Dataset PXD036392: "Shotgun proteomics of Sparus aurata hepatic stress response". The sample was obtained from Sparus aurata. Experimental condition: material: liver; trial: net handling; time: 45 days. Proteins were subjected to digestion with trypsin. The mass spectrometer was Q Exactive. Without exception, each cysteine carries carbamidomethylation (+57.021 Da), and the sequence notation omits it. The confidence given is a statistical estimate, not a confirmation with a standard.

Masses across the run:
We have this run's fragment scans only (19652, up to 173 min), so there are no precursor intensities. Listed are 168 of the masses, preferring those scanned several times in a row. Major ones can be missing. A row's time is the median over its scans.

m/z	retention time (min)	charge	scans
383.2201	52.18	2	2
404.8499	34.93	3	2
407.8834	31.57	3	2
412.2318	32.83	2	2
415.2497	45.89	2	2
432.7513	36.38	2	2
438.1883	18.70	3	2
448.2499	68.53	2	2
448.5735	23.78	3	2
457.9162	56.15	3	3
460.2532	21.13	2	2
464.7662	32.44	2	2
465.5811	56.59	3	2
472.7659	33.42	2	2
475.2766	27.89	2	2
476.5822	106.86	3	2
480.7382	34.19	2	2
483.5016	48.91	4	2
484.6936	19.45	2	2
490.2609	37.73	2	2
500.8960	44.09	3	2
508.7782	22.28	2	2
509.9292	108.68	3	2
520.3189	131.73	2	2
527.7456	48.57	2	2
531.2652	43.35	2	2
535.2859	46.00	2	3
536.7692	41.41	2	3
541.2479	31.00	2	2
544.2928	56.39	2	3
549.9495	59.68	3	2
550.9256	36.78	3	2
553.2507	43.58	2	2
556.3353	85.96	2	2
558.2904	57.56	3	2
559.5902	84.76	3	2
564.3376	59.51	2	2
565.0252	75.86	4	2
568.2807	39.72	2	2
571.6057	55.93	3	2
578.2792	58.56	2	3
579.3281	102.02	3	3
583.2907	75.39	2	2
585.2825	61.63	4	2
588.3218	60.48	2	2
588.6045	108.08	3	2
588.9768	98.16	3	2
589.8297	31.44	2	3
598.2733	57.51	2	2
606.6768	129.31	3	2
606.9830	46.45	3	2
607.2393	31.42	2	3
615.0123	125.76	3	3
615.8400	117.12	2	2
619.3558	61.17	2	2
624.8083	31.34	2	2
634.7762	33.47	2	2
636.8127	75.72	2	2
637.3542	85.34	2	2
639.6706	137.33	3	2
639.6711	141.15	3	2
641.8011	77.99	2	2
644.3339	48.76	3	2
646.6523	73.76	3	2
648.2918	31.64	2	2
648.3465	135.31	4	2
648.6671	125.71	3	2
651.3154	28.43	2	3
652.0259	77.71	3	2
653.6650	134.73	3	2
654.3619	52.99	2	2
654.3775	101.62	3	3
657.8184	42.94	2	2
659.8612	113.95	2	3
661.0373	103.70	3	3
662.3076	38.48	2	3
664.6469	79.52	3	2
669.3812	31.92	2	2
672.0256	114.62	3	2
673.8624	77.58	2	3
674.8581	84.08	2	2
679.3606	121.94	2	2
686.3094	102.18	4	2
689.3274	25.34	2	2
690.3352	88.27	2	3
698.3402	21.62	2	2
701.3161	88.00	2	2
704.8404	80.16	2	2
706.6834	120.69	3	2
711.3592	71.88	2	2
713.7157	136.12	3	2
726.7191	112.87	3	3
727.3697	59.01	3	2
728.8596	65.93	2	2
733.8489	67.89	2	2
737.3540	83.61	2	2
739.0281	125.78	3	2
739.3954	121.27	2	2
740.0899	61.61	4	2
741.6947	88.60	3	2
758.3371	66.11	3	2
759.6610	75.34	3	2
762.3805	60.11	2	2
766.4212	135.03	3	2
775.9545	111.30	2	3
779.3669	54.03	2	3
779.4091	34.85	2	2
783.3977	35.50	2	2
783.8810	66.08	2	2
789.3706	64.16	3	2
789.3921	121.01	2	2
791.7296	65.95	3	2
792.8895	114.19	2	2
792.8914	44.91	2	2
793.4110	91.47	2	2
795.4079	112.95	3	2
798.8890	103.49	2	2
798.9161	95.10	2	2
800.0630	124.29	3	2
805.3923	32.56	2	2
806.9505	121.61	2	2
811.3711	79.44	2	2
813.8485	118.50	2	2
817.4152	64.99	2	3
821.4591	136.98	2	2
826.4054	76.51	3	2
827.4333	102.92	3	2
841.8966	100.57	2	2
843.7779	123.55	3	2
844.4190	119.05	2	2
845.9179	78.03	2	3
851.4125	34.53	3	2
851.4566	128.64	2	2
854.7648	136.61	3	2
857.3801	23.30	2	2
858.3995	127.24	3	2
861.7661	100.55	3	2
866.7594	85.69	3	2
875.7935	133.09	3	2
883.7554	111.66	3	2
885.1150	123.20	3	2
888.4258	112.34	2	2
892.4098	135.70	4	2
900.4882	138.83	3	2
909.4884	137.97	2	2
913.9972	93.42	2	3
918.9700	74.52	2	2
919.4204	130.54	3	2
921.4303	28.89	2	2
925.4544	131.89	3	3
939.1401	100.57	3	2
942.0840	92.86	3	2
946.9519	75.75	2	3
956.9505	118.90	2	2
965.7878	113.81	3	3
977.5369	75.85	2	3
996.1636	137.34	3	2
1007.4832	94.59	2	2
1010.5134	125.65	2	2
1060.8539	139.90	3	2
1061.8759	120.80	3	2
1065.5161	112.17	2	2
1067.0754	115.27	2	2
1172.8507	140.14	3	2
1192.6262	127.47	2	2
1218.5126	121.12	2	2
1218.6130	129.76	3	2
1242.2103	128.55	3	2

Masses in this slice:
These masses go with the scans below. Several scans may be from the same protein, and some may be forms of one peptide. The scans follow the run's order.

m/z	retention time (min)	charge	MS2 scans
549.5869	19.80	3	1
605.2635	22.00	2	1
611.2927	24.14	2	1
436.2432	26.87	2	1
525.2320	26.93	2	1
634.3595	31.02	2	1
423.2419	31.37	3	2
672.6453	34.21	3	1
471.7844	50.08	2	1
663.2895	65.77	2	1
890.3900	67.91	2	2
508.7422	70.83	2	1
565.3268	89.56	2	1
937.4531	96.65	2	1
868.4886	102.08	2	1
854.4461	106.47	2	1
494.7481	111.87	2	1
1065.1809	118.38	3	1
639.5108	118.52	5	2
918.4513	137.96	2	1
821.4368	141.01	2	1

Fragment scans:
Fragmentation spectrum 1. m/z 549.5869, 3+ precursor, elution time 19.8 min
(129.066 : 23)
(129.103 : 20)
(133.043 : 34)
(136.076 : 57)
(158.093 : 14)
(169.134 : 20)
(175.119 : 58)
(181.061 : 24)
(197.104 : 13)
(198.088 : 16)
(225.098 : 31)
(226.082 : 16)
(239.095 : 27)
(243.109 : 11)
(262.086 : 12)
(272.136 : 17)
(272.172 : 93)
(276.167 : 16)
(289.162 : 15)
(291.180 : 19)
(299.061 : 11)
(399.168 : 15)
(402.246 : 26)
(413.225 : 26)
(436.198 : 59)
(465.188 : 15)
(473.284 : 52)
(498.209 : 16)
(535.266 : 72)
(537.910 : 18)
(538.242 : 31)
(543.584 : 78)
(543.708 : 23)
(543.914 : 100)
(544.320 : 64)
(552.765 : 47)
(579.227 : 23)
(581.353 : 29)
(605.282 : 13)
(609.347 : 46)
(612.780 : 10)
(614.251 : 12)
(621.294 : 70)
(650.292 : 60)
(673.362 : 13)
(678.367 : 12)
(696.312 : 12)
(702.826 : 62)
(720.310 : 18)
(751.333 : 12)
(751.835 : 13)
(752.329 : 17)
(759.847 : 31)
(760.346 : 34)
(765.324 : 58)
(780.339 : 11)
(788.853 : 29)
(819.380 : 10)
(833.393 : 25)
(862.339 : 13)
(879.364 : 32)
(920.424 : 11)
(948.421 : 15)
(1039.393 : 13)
Peak assignments: 175.119 is y1, 289.162 is y2, 402.246 is y3, 473.284 is y4, 544.320 is y5, 673.362 is y6, 833.393 is y7, 948.421 is y8, 552.765 is y9(2+), 621.294 is y10(2+), 702.826 is y11(2+), 759.847 is y12(2+), 243.109 is b2, 158.093 is y1-NH3, 272.136 is y2-NH3, 612.780 is y10-NH3(2+), 751.333 is y12-NH3(2+), 225.098 is b2-H2O, 226.082 is b2-NH3, 399.168 is b6-NH3(2+), 543.708 is b8-NH3(2+), 579.227 is b9-NH3(2+), 614.251 is b10-H2O(2+), 543.584 is parent-H2O(3+), 543.914 is parent-NH3(3+), 133.043 is immonium C(cam), 136.076 is immonium Y, 751.835 is y12-NH3(2+)+i, 752.329 is y12-NH3(2+)+2i, 760.346 is y12(2+)+i
ID: QNYHRDCEAAINR, probability 99%
From: Ferritin (LOC115576013, A0A671X9N9)

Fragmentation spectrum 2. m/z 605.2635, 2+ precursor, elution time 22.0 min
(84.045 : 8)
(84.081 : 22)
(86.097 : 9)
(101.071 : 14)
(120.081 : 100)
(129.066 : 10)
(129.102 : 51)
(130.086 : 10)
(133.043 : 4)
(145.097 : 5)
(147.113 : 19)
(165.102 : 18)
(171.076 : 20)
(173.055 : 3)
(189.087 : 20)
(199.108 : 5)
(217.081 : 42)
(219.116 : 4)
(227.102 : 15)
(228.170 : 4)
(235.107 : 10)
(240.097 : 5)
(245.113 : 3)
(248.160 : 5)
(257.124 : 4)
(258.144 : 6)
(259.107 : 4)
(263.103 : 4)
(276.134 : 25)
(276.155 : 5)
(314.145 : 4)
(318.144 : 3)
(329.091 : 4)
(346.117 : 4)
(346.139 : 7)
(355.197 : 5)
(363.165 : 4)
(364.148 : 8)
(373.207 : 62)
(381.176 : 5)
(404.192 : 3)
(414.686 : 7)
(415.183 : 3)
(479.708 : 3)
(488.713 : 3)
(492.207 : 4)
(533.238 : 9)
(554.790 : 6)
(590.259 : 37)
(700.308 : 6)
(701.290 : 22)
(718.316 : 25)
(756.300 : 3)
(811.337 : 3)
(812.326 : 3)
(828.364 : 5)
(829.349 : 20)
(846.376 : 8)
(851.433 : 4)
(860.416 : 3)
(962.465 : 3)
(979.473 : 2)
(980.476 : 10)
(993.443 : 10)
Peak assignments: 147.113 is y1, 276.155 is y2, 373.207 is y3, 533.238 is y4, 590.259 is y5, 718.316 is y6, 846.376 is y7, 993.443 is y8, 217.081 is b2, 364.148 is b3, 492.207 is b4, 129.102 is y1-H2O, 130.086 is y1-NH3, 258.144 is y2-H2O, 355.197 is y3-H2O, 700.308 is y6-H2O, 701.290 is y6-NH3, 828.364 is y7-H2O, 829.349 is y7-NH3, 414.686 is y7-H2O(2+), 415.183 is y7-NH3(2+), 488.713 is y8-NH3(2+), 346.139 is b3-H2O, 189.087 is a2, 199.108 is internal-PE-CO, 227.102 is internal-PE, 235.107 is internal-DF-CO, 257.124 is internal-QQ, 263.103 is internal-DF, 276.134 is internal-FQ, 314.145 is internal-QQG, 346.117 is internal-QGC, 404.192 is internal-FQQ, 84.045 is immonium E-H2O, 84.081 is immonium K-NH3, 101.071 is immonium Q, 120.081 is immonium F, 133.043 is immonium C(cam)
ID: TDFQQGCPEK, probability 99%
From: Persulfide dioxygenase ETHE1, mitochondrial (ETHE1, A0A671Y3J4)

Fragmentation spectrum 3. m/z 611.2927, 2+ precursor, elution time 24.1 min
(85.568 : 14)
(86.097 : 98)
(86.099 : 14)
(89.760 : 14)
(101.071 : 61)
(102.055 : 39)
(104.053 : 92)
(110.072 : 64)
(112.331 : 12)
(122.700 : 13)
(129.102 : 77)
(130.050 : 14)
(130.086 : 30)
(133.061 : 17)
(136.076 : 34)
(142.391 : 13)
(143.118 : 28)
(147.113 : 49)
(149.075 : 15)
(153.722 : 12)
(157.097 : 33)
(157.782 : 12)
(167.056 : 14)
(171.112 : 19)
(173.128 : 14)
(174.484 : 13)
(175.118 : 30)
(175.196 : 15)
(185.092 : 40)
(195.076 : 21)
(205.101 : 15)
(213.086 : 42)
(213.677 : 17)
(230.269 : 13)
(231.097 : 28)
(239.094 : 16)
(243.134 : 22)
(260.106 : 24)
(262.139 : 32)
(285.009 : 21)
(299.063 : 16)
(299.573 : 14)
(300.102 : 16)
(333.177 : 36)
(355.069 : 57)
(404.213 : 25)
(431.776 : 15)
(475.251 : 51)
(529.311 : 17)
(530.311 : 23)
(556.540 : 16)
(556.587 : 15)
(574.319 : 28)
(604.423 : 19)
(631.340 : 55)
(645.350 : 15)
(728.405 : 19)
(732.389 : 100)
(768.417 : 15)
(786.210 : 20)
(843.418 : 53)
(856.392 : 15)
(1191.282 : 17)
Peak assignments: 147.113 is y1, 262.139 is y2, 333.177 is y3, 404.213 is y4, 475.251 is y5, 574.319 is y6, 631.340 is y7, 732.389 is y8, 231.097 is b2, 129.102 is y1-H2O, 130.086 is y1-NH3, 843.418 is y9-NH3, 213.086 is b2-H2O, 102.055 is a1, 101.071 is immonium Q, 104.053 is immonium M
ID: ETMQTGVAAADK, probability 99%
From: Porphobilinogen deaminase (HMBS, A0A671UJS0)

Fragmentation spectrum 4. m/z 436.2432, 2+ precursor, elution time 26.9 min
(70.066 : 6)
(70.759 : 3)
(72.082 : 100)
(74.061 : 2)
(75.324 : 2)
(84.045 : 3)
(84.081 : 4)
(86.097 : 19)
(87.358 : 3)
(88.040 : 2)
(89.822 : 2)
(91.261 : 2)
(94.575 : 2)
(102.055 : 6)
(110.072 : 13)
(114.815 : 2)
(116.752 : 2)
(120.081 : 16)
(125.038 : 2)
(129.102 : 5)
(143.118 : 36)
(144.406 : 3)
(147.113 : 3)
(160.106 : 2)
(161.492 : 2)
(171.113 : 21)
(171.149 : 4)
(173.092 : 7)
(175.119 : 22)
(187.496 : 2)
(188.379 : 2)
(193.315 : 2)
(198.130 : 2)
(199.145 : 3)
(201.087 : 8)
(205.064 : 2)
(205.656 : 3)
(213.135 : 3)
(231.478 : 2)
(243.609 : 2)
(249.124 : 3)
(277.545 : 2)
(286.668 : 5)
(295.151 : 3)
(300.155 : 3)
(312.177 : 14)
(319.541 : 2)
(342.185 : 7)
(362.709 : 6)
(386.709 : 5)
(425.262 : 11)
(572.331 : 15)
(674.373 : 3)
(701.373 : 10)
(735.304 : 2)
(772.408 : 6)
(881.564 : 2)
Peak assignments: 175.119 is y1, 312.177 is y2, 425.262 is y3, 572.331 is y4, 286.668 is y4(2+), 701.373 is y5, 772.408 is y6, 386.709 is y6(2+), 171.113 is b2, 300.155 is b3, 295.151 is y2-NH3, 342.185 is y5-H2O(2+), 143.118 is a2, 173.092 is internal-AE-CO, 201.087 is internal-AE, 72.082 is immonium V, 84.045 is immonium E-H2O, 86.097 is immonium L/I, 102.055 is immonium E, 110.072 is immonium H, 120.081 is immonium F
ID: VAEFIHR, probability 99%
From: Serine hydroxymethyltransferase (SHMT1, A0A671WIA5)

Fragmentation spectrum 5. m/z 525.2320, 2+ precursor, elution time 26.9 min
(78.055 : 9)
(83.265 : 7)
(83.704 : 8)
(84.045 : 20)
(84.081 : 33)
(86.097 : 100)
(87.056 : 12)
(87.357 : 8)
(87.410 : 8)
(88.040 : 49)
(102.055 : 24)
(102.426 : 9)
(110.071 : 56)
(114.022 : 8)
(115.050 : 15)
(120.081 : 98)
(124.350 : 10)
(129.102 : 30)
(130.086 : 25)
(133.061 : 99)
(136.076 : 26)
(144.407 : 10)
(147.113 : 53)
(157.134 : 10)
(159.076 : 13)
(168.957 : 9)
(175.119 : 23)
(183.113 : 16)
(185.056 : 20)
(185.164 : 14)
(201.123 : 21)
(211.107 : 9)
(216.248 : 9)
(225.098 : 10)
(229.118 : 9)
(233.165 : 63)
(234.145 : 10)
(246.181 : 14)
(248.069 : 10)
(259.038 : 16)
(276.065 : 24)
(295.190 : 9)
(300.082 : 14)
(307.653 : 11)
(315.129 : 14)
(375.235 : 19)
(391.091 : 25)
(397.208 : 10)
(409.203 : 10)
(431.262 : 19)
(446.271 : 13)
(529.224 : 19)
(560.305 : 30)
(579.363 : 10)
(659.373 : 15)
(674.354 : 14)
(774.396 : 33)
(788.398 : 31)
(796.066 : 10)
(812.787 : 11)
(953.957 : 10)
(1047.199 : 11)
Peak assignments: 147.113 is y1, 246.181 is y2, 431.262 is y4, 560.305 is y5, 659.373 is y6, 774.396 is y7, 276.065 is b2, 391.091 is b3, 129.102 is y1-H2O, 130.086 is y1-NH3, 88.040 is a1, 248.069 is a2, 315.129 is internal-ENA, 84.045 is immonium E-H2O, 84.081 is immonium K-NH3, 87.056 is immonium N, 102.055 is immonium E
ID: DCDVENAVK, probability 99%
From: Aldehyde dehydrogenase 9 family, member A1b (aldh9a1b, A0A671UQF3)

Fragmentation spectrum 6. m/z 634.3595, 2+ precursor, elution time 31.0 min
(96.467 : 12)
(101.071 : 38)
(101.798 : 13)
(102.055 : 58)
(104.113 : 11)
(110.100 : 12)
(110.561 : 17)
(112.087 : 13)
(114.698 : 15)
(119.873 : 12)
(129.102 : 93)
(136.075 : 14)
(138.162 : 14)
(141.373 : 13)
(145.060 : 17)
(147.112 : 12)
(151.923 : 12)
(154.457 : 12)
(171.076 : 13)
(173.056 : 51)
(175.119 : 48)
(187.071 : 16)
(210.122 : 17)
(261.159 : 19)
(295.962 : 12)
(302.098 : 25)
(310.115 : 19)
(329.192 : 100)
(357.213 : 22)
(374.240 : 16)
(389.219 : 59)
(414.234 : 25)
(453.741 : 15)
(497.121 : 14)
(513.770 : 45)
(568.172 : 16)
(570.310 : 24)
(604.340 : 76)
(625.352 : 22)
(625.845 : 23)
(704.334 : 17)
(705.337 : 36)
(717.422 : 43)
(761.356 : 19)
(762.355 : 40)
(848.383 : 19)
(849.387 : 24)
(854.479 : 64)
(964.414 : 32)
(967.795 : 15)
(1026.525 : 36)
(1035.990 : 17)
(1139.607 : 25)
Peak assignments: 175.119 is y1, 604.340 is y5, 717.422 is y6, 854.479 is y7, 1026.525 is y9, 513.770 is y9(2+), 1139.607 is y10, 570.310 is y10(2+), 414.234 is b4, 625.352 is parent-H2O(2+), 625.845 is parent-NH3(2+), 310.115 is internal-GDH, 112.087 is immonium R-NH3
ID: KLGDHITNLTR, probability 99%
From: Ferritin (LOC115576013, A0A671X9N9)

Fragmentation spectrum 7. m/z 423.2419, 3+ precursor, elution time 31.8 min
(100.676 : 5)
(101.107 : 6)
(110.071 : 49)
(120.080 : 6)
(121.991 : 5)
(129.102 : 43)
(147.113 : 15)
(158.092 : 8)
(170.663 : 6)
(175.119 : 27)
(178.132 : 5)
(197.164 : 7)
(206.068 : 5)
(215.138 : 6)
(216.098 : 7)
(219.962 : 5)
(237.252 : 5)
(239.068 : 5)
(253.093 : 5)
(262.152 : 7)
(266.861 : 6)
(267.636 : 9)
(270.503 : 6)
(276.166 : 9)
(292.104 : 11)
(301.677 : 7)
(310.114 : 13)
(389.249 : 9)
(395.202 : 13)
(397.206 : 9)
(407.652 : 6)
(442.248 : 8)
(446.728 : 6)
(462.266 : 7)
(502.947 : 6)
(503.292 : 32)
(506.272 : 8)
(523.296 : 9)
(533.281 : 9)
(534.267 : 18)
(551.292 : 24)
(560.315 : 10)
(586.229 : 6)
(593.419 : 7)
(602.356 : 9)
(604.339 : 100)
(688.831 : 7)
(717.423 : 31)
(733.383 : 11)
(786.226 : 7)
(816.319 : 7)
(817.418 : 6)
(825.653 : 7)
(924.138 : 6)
Same neutral mass as scan 6, at another charge. Shared peaks include that scan's y1, y5 and y6.
Peak assignments: 175.119 is y1, 276.166 is y2, 389.249 is y3, 503.292 is y4, 604.339 is y5, 717.423 is y6, 551.292 is b5, 158.092 is y1-NH3, 397.206 is b4-NH3, 533.281 is b5-H2O, 534.267 is b5-NH3, 267.636 is b5-NH3(2+), 101.107 is a1, 523.296 is a5, 215.138 is internal-IT, 216.098 is internal-TN, 253.093 is internal-DH, 310.114 is internal-GDH, 110.071 is immonium H
ID: KLGDHITNLTR, probability 99%
From: Ferritin (LOC115576013, A0A671X9N9)

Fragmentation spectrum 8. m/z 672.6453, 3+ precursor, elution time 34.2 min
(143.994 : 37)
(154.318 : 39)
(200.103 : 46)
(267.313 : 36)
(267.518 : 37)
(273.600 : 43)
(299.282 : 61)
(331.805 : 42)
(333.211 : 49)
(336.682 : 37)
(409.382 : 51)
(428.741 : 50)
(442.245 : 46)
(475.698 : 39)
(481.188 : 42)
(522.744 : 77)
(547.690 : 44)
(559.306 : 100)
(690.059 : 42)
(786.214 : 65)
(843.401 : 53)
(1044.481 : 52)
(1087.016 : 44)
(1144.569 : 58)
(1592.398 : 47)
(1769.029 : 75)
Peak assignments: 333.211 is y3, 559.306 is y5, 1044.481 is y10, 522.744 is y10(2+), 843.401 is b7
ID: KSECLPQEPASDDPESVK, probability 60%
From: FAS-associated factor 2 (FAF2, A0A671Z3C9), if the peptide is right

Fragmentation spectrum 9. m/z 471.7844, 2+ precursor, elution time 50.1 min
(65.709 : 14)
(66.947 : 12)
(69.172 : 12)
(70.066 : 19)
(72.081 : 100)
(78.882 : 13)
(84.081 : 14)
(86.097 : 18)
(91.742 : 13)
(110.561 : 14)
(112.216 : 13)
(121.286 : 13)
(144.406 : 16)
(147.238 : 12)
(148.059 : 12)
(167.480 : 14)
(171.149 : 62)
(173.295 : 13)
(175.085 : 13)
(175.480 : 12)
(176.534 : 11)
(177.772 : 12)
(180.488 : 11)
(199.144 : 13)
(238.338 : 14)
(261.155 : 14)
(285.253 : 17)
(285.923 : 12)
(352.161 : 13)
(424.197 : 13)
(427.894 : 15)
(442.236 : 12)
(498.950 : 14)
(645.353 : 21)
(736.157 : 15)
Peak assignments: 261.155 is y2, 645.353 is y6, 199.144 is b2, 171.149 is a2, 72.081 is immonium V, 84.081 is immonium K-NH3, 86.097 is immonium L/I
ID: VVVGDVLNK, probability 90%
From: Biliverdin reductase B (BLVRB, A0A671VDX8)

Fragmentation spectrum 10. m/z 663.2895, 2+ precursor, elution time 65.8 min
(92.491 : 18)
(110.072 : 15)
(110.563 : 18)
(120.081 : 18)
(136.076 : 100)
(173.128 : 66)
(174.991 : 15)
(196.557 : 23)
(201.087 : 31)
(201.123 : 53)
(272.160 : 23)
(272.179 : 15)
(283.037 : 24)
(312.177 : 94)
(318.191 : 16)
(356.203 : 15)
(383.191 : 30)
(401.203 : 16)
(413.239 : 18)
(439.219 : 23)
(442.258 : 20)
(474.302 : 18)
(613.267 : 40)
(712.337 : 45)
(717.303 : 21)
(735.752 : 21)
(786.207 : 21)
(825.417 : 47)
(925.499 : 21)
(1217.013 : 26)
Peak assignments: 439.219 is y3, 717.303 is y5, 136.076 is immonium Y
ID: ASYGMVDYYEK, probability 50%
From: RNA binding motif protein 4.3 (LOC115589474, A0A671Y0U1), if the peptide is right
Another precursor seems to contribute: SLAEVLVEGDHR/2 at m/z 662.85, with 201.123 is b2, 272.160 is b3, 312.177 is y2, 401.203 is b4, 613.267 is y5, 712.337 is y6, 825.417 is y7

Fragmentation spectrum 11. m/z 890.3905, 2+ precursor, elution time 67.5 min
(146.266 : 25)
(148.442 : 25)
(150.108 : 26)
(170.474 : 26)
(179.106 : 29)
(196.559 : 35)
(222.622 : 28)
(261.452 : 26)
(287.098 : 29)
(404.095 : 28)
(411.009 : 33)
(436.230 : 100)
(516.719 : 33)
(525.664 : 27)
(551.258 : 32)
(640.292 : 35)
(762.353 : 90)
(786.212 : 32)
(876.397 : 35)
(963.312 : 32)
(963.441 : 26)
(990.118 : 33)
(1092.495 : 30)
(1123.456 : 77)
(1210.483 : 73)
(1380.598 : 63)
Peak assignments: 436.230 is y4, 551.258 is y5, 762.353 is y7, 876.397 is y8, 1123.456 is y10, 1210.483 is y11, 1380.598 is y13, 287.098 is b3, 640.292 is b7-NH3
ID: GDNLGLSSCNPNDGFGR, probability 99%
From: Fibrinogen gamma chain (FGG, A0A671YIN0)

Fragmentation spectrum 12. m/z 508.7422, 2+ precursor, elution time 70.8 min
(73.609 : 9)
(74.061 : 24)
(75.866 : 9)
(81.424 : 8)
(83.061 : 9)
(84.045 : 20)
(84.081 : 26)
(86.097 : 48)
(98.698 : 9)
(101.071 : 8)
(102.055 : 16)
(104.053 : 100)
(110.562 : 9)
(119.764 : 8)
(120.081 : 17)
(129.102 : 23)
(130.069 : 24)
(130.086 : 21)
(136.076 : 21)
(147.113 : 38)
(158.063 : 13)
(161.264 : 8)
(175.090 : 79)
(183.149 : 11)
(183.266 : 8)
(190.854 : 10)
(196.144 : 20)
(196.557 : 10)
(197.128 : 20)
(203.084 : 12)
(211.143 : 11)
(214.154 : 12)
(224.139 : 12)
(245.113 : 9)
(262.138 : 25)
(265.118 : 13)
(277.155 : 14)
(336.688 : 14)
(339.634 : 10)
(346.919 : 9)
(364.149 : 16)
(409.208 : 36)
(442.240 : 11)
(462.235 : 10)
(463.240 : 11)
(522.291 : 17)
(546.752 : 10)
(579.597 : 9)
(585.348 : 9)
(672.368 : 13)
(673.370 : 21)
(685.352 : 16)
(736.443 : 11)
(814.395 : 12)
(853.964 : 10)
Peak assignments: 147.113 is y1, 262.138 is y2, 409.208 is y3, 522.291 is y4, 685.352 is y5, 814.395 is y6, 203.084 is b2, 129.102 is y1-H2O, 130.086 is y1-NH3, 245.113 is y2-NH3, 175.090 is a2, 277.155 is internal-YL, 364.149 is internal-AEY, 84.045 is immonium E-H2O, 84.081 is immonium K-NH3, 86.097 is immonium L/I, 102.055 is immonium E, 104.053 is immonium M, 120.081 is immonium F, 136.076 is immonium Y
ID: MAEYLFDK, probability 99%
From: Ferritin (LOC115576013, A0A671X9N9)

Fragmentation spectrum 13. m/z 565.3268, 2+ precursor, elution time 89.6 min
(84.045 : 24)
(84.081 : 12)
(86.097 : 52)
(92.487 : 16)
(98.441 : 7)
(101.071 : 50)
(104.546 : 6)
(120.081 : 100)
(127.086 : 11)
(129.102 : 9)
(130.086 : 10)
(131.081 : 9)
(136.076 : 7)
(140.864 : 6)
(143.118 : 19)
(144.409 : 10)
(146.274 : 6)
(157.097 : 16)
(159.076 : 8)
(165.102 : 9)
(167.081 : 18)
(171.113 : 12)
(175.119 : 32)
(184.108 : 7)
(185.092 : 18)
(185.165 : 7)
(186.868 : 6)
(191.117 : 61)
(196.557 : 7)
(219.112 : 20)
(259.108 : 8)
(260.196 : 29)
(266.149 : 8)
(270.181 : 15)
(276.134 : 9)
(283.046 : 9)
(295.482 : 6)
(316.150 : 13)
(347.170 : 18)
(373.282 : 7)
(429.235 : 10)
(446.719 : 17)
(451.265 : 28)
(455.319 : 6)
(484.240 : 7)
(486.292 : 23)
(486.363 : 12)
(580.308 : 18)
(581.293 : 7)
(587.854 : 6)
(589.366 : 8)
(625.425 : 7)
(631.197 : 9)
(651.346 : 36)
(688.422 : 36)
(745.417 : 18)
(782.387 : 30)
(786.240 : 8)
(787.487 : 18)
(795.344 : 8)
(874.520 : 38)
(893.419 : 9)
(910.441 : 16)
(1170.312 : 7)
Peak assignments: 260.196 is y2, 373.282 is y3, 486.363 is y4, 688.422 is y6, 787.487 is y7, 874.520 is y8, 486.292 is y9(2+), 159.076 is b2, 129.102 is y1-H2O, 130.086 is y1-NH3, 131.081 is a2, 316.150 is internal-SDL, 429.235 is internal-SDLI, 84.081 is immonium K-NH3, 86.097 is immonium L/I
ID: TGPSVSDLILK, probability 99%
From: Si:ch211-103n10.5 (A0A671UFC2)

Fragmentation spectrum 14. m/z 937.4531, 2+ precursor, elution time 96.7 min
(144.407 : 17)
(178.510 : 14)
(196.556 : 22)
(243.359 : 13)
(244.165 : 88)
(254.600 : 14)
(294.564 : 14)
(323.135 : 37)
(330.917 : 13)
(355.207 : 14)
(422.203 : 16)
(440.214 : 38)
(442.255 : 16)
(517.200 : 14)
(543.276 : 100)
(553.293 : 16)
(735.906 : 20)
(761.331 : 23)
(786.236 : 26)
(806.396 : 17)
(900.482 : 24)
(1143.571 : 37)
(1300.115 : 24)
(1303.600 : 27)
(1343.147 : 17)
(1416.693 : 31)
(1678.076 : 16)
Peak assignments: 244.165 is y2, 543.276 is y5, 900.482 is y8, 1143.571 is y11, 1303.600 is y12, 1416.693 is y13, 440.214 is b5-H2O, 553.293 is b6-H2O
ID: EGATVLCGGEPFIPSDPK, probability 90%
From: Aldehyde dehydrogenase 9 family, member A1b (aldh9a1b, A0A671UQF3)

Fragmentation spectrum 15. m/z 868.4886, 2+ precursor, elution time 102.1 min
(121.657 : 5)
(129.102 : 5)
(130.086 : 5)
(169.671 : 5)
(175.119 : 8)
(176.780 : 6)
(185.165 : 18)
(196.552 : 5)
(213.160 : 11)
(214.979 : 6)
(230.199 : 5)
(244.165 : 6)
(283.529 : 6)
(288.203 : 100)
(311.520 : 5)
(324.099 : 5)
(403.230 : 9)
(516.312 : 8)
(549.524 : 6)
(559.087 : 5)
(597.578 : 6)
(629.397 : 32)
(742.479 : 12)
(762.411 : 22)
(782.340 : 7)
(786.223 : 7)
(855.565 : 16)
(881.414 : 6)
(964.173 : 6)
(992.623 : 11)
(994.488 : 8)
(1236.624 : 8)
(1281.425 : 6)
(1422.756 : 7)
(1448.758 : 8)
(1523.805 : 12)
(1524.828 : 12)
Peak assignments: 175.119 is y1, 288.203 is y2, 403.230 is y3, 516.312 is y4, 629.397 is y5, 742.479 is y6, 855.565 is y7, 992.623 is y8, 1422.756 is y13, 1523.805 is y14, 762.411 is y14(2+), 213.160 is b2, 881.414 is b9, 994.488 is b10, 185.165 is a2
ID: IVTGGSDNHLILLDLR, probability 99%
From: Serine hydroxymethyltransferase (SHMT1, A0A671WIA5)

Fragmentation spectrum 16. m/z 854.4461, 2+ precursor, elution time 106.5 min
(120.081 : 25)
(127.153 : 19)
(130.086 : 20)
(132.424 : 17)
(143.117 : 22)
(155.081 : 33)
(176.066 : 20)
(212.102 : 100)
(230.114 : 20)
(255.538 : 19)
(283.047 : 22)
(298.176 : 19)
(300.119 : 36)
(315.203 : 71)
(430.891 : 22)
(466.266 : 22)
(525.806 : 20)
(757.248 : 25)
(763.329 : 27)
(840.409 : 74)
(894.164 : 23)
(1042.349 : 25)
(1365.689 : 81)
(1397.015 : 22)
Peak assignments: 466.266 is y4, 840.409 is y8, 1365.689 is y13, 230.114 is b3, 130.086 is y1-NH3, 155.081 is b2-H2O, 212.102 is b3-H2O, 298.176 is internal-LPS, 300.119 is internal-PSD
ID: ATGLPSDLLGTTDGYVK, probability 90%
From: Perforin 1 (perf1, B2RFS5)

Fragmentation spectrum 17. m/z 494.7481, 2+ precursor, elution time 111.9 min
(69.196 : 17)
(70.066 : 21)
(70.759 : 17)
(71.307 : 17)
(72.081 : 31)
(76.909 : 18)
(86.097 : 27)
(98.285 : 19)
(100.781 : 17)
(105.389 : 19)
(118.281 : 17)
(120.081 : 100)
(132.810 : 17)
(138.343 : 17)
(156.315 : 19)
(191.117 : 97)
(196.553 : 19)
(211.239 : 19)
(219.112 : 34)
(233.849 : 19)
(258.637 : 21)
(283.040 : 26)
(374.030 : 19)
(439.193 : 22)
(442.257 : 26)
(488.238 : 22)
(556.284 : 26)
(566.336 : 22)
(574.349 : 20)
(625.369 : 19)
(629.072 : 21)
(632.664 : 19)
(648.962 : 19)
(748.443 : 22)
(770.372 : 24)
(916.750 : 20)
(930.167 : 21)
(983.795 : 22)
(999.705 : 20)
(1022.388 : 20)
Peak assignments: 556.284 is y4, 770.372 is y6, 219.112 is b2, 191.117 is a2, 72.081 is immonium V, 120.081 is immonium F
ID: AFVDFFSR, probability 90%
From: Hydroxysteroid (17-beta) dehydrogenase 12b (hsd17b12b, A0A671Y4W9)

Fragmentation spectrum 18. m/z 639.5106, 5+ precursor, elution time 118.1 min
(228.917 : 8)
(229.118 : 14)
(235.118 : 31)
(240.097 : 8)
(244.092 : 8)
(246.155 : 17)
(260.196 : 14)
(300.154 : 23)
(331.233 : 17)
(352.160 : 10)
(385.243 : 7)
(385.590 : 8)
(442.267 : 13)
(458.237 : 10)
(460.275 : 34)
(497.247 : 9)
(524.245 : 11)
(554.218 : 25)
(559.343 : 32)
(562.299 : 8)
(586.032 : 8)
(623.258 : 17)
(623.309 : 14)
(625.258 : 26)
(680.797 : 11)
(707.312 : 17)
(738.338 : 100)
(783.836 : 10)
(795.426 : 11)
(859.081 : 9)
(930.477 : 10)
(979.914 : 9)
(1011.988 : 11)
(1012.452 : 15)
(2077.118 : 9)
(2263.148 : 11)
Peak assignments: 260.196 is y2, 331.233 is y3, 460.275 is y4, 559.343 is y5, 930.477 is y8, 524.245 is b5, 623.309 is b6, 738.338 is b7, 680.797 is b12(2+), 442.267 is y4-H2O, 229.118 is internal-VE, 235.118 is internal-PH, 244.092 is internal-NE, 300.154 is internal-VEA, 352.160 is internal-DHV, 623.258 is internal-PHLCD
ID: LASDHVDPHLCDFLETHYLNEQVEAIK, probability 90%
From: Ferritin (LOC115576013, A0A671X9N9)

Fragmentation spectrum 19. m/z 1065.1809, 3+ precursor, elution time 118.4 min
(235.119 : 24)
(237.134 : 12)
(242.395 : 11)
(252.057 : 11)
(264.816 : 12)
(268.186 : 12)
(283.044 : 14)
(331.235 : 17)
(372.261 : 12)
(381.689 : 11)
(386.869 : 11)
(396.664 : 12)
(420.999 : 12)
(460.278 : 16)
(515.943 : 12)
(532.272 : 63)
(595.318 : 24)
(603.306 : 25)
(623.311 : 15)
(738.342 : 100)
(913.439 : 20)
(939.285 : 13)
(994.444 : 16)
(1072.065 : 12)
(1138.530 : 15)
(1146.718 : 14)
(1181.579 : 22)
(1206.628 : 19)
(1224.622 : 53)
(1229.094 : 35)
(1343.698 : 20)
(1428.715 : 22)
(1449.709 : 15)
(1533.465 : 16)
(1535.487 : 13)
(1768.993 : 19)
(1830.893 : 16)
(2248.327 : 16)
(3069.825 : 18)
The same neutral mass as scan 18, at another charge and at about the same time. Shared peaks include that scan's b6, b7, y3 and y4.
Peak assignments: 331.235 is y3, 460.278 is y4, 1206.628 is y10, 1343.698 is y11, 623.311 is b6, 738.342 is b7, 994.444 is b17(2+), 595.318 is a6
ID: LASDHVDPHLCDFLETHYLNEQVEAIK, probability 60%
From: Ferritin (LOC115576013, A0A671X9N9), if the peptide is right

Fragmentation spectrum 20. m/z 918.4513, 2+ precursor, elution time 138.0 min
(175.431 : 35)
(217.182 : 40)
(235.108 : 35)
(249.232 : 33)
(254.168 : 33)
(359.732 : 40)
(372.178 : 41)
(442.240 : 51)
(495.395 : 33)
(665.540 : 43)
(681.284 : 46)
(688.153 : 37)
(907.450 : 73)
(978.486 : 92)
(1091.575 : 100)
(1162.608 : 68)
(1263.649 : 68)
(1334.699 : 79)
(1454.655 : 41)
Peak assignments: 681.284 is y5, 907.450 is y7, 978.486 is y8, 1091.575 is y9, 1162.608 is y10, 1263.649 is y11, 1334.699 is y12
ID: VGQGCATALALLFDEDR, probability 90%
From: PrdX deacylase domain-containing protein 1 (LOC115596074, A0A671YJI3)

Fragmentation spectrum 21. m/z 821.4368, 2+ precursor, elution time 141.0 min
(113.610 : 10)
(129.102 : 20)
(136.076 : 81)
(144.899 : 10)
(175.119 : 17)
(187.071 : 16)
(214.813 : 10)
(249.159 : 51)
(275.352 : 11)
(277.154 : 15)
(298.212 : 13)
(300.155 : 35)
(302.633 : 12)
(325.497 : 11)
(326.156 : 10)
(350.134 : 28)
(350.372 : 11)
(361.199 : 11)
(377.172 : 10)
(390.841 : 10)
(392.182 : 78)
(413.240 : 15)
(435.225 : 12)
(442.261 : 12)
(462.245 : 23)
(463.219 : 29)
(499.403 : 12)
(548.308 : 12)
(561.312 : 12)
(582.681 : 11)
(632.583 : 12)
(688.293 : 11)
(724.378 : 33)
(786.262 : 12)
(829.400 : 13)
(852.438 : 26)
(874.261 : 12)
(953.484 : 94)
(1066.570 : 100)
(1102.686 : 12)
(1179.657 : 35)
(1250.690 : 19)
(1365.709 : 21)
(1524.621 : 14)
Peak assignments: 175.119 is y1, 361.199 is y2, 462.245 is y3, 561.312 is y4, 724.378 is y5, 852.438 is y6, 953.484 is y7, 1066.570 is y8, 1179.657 is y9, 1250.690 is y10, 1365.709 is y11, 277.154 is b2, 392.182 is b3, 463.219 is b4, 249.159 is a2, 435.225 is a4, 187.071 is internal-DA, 298.212 is internal-ALL, 300.155 is internal-DAL, 350.134 is internal-YDA, 413.240 is internal-DALL, 136.076 is immonium Y
ID: LYDALLTQYVTWR, probability 99%
From: Tetratricopeptide repeat protein 38 (TTC38, A0A671YTU2)

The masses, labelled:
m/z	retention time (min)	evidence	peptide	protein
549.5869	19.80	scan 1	QNYHRDCEAAINR	Ferritin (A0A671X9N9)
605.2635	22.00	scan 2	TDFQQGCPEK	ETHE1
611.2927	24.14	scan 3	ETMQTGVAAADK	HMBS
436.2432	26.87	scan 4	VAEFIHR	SHMT1
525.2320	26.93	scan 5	DCDVENAVK	aldh9a1b
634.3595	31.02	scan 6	KLGDHITNLTR	Ferritin (A0A671X9N9)
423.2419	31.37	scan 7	KLGDHITNLTR	Ferritin (A0A671X9N9)
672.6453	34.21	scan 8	KSECLPQEPASDDPESVK (uncertain)	FAF2, if the peptide is right
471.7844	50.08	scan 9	VVVGDVLNK	BLVRB
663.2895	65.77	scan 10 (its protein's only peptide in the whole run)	ASYGMVDYYEK (uncertain)	RNA binding motif protein 4.3 (A0A671Y0U1), if the peptide is right (rests on one peptide)
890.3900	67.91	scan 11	GDNLGLSSCNPNDGFGR	FGG
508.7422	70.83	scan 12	MAEYLFDK	Ferritin (A0A671X9N9)
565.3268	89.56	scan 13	TGPSVSDLILK	Si:ch211-103n10.5 (A0A671UFC2)
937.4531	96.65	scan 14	EGATVLCGGEPFIPSDPK	aldh9a1b
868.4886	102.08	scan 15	IVTGGSDNHLILLDLR	SHMT1
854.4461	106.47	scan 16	ATGLPSDLLGTTDGYVK	perf1
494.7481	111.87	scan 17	AFVDFFSR	hsd17b12b
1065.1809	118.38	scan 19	LASDHVDPHLCDFLETHYLNEQVEAIK (uncertain)	Ferritin (A0A671X9N9), if the peptide is right
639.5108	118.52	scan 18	LASDHVDPHLCDFLETHYLNEQVEAIK	Ferritin (A0A671X9N9)
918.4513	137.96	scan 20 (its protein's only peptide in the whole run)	VGQGCATALALLFDEDR	PrdX deacylase domain-containing protein 1 (A0A671YJI3) (rests on one peptide)
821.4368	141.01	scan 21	LYDALLTQYVTWR	TTC38

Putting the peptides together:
- Scans 1, 6, 7, 12 and 18: 4 peptides of Ferritin (LOC115576013, A0A671X9N9). These scans cover residues 10-22, 120-157 and 165-172 of its 179 residues. Scan 19 may belong here too.
- Scans 4 and 15: 2 peptides of Serine hydroxymethyltransferase (SHMT1, A0A671WIA5). These scans cover residues 350-365 and 422-428 of its 485 residues.
- Scans 5 and 14: 2 peptides of Aldehyde dehydrogenase 9 family, member A1b (aldh9a1b, A0A671UQF3). These scans cover residues 294-302 and 377-394 of its 522 residues.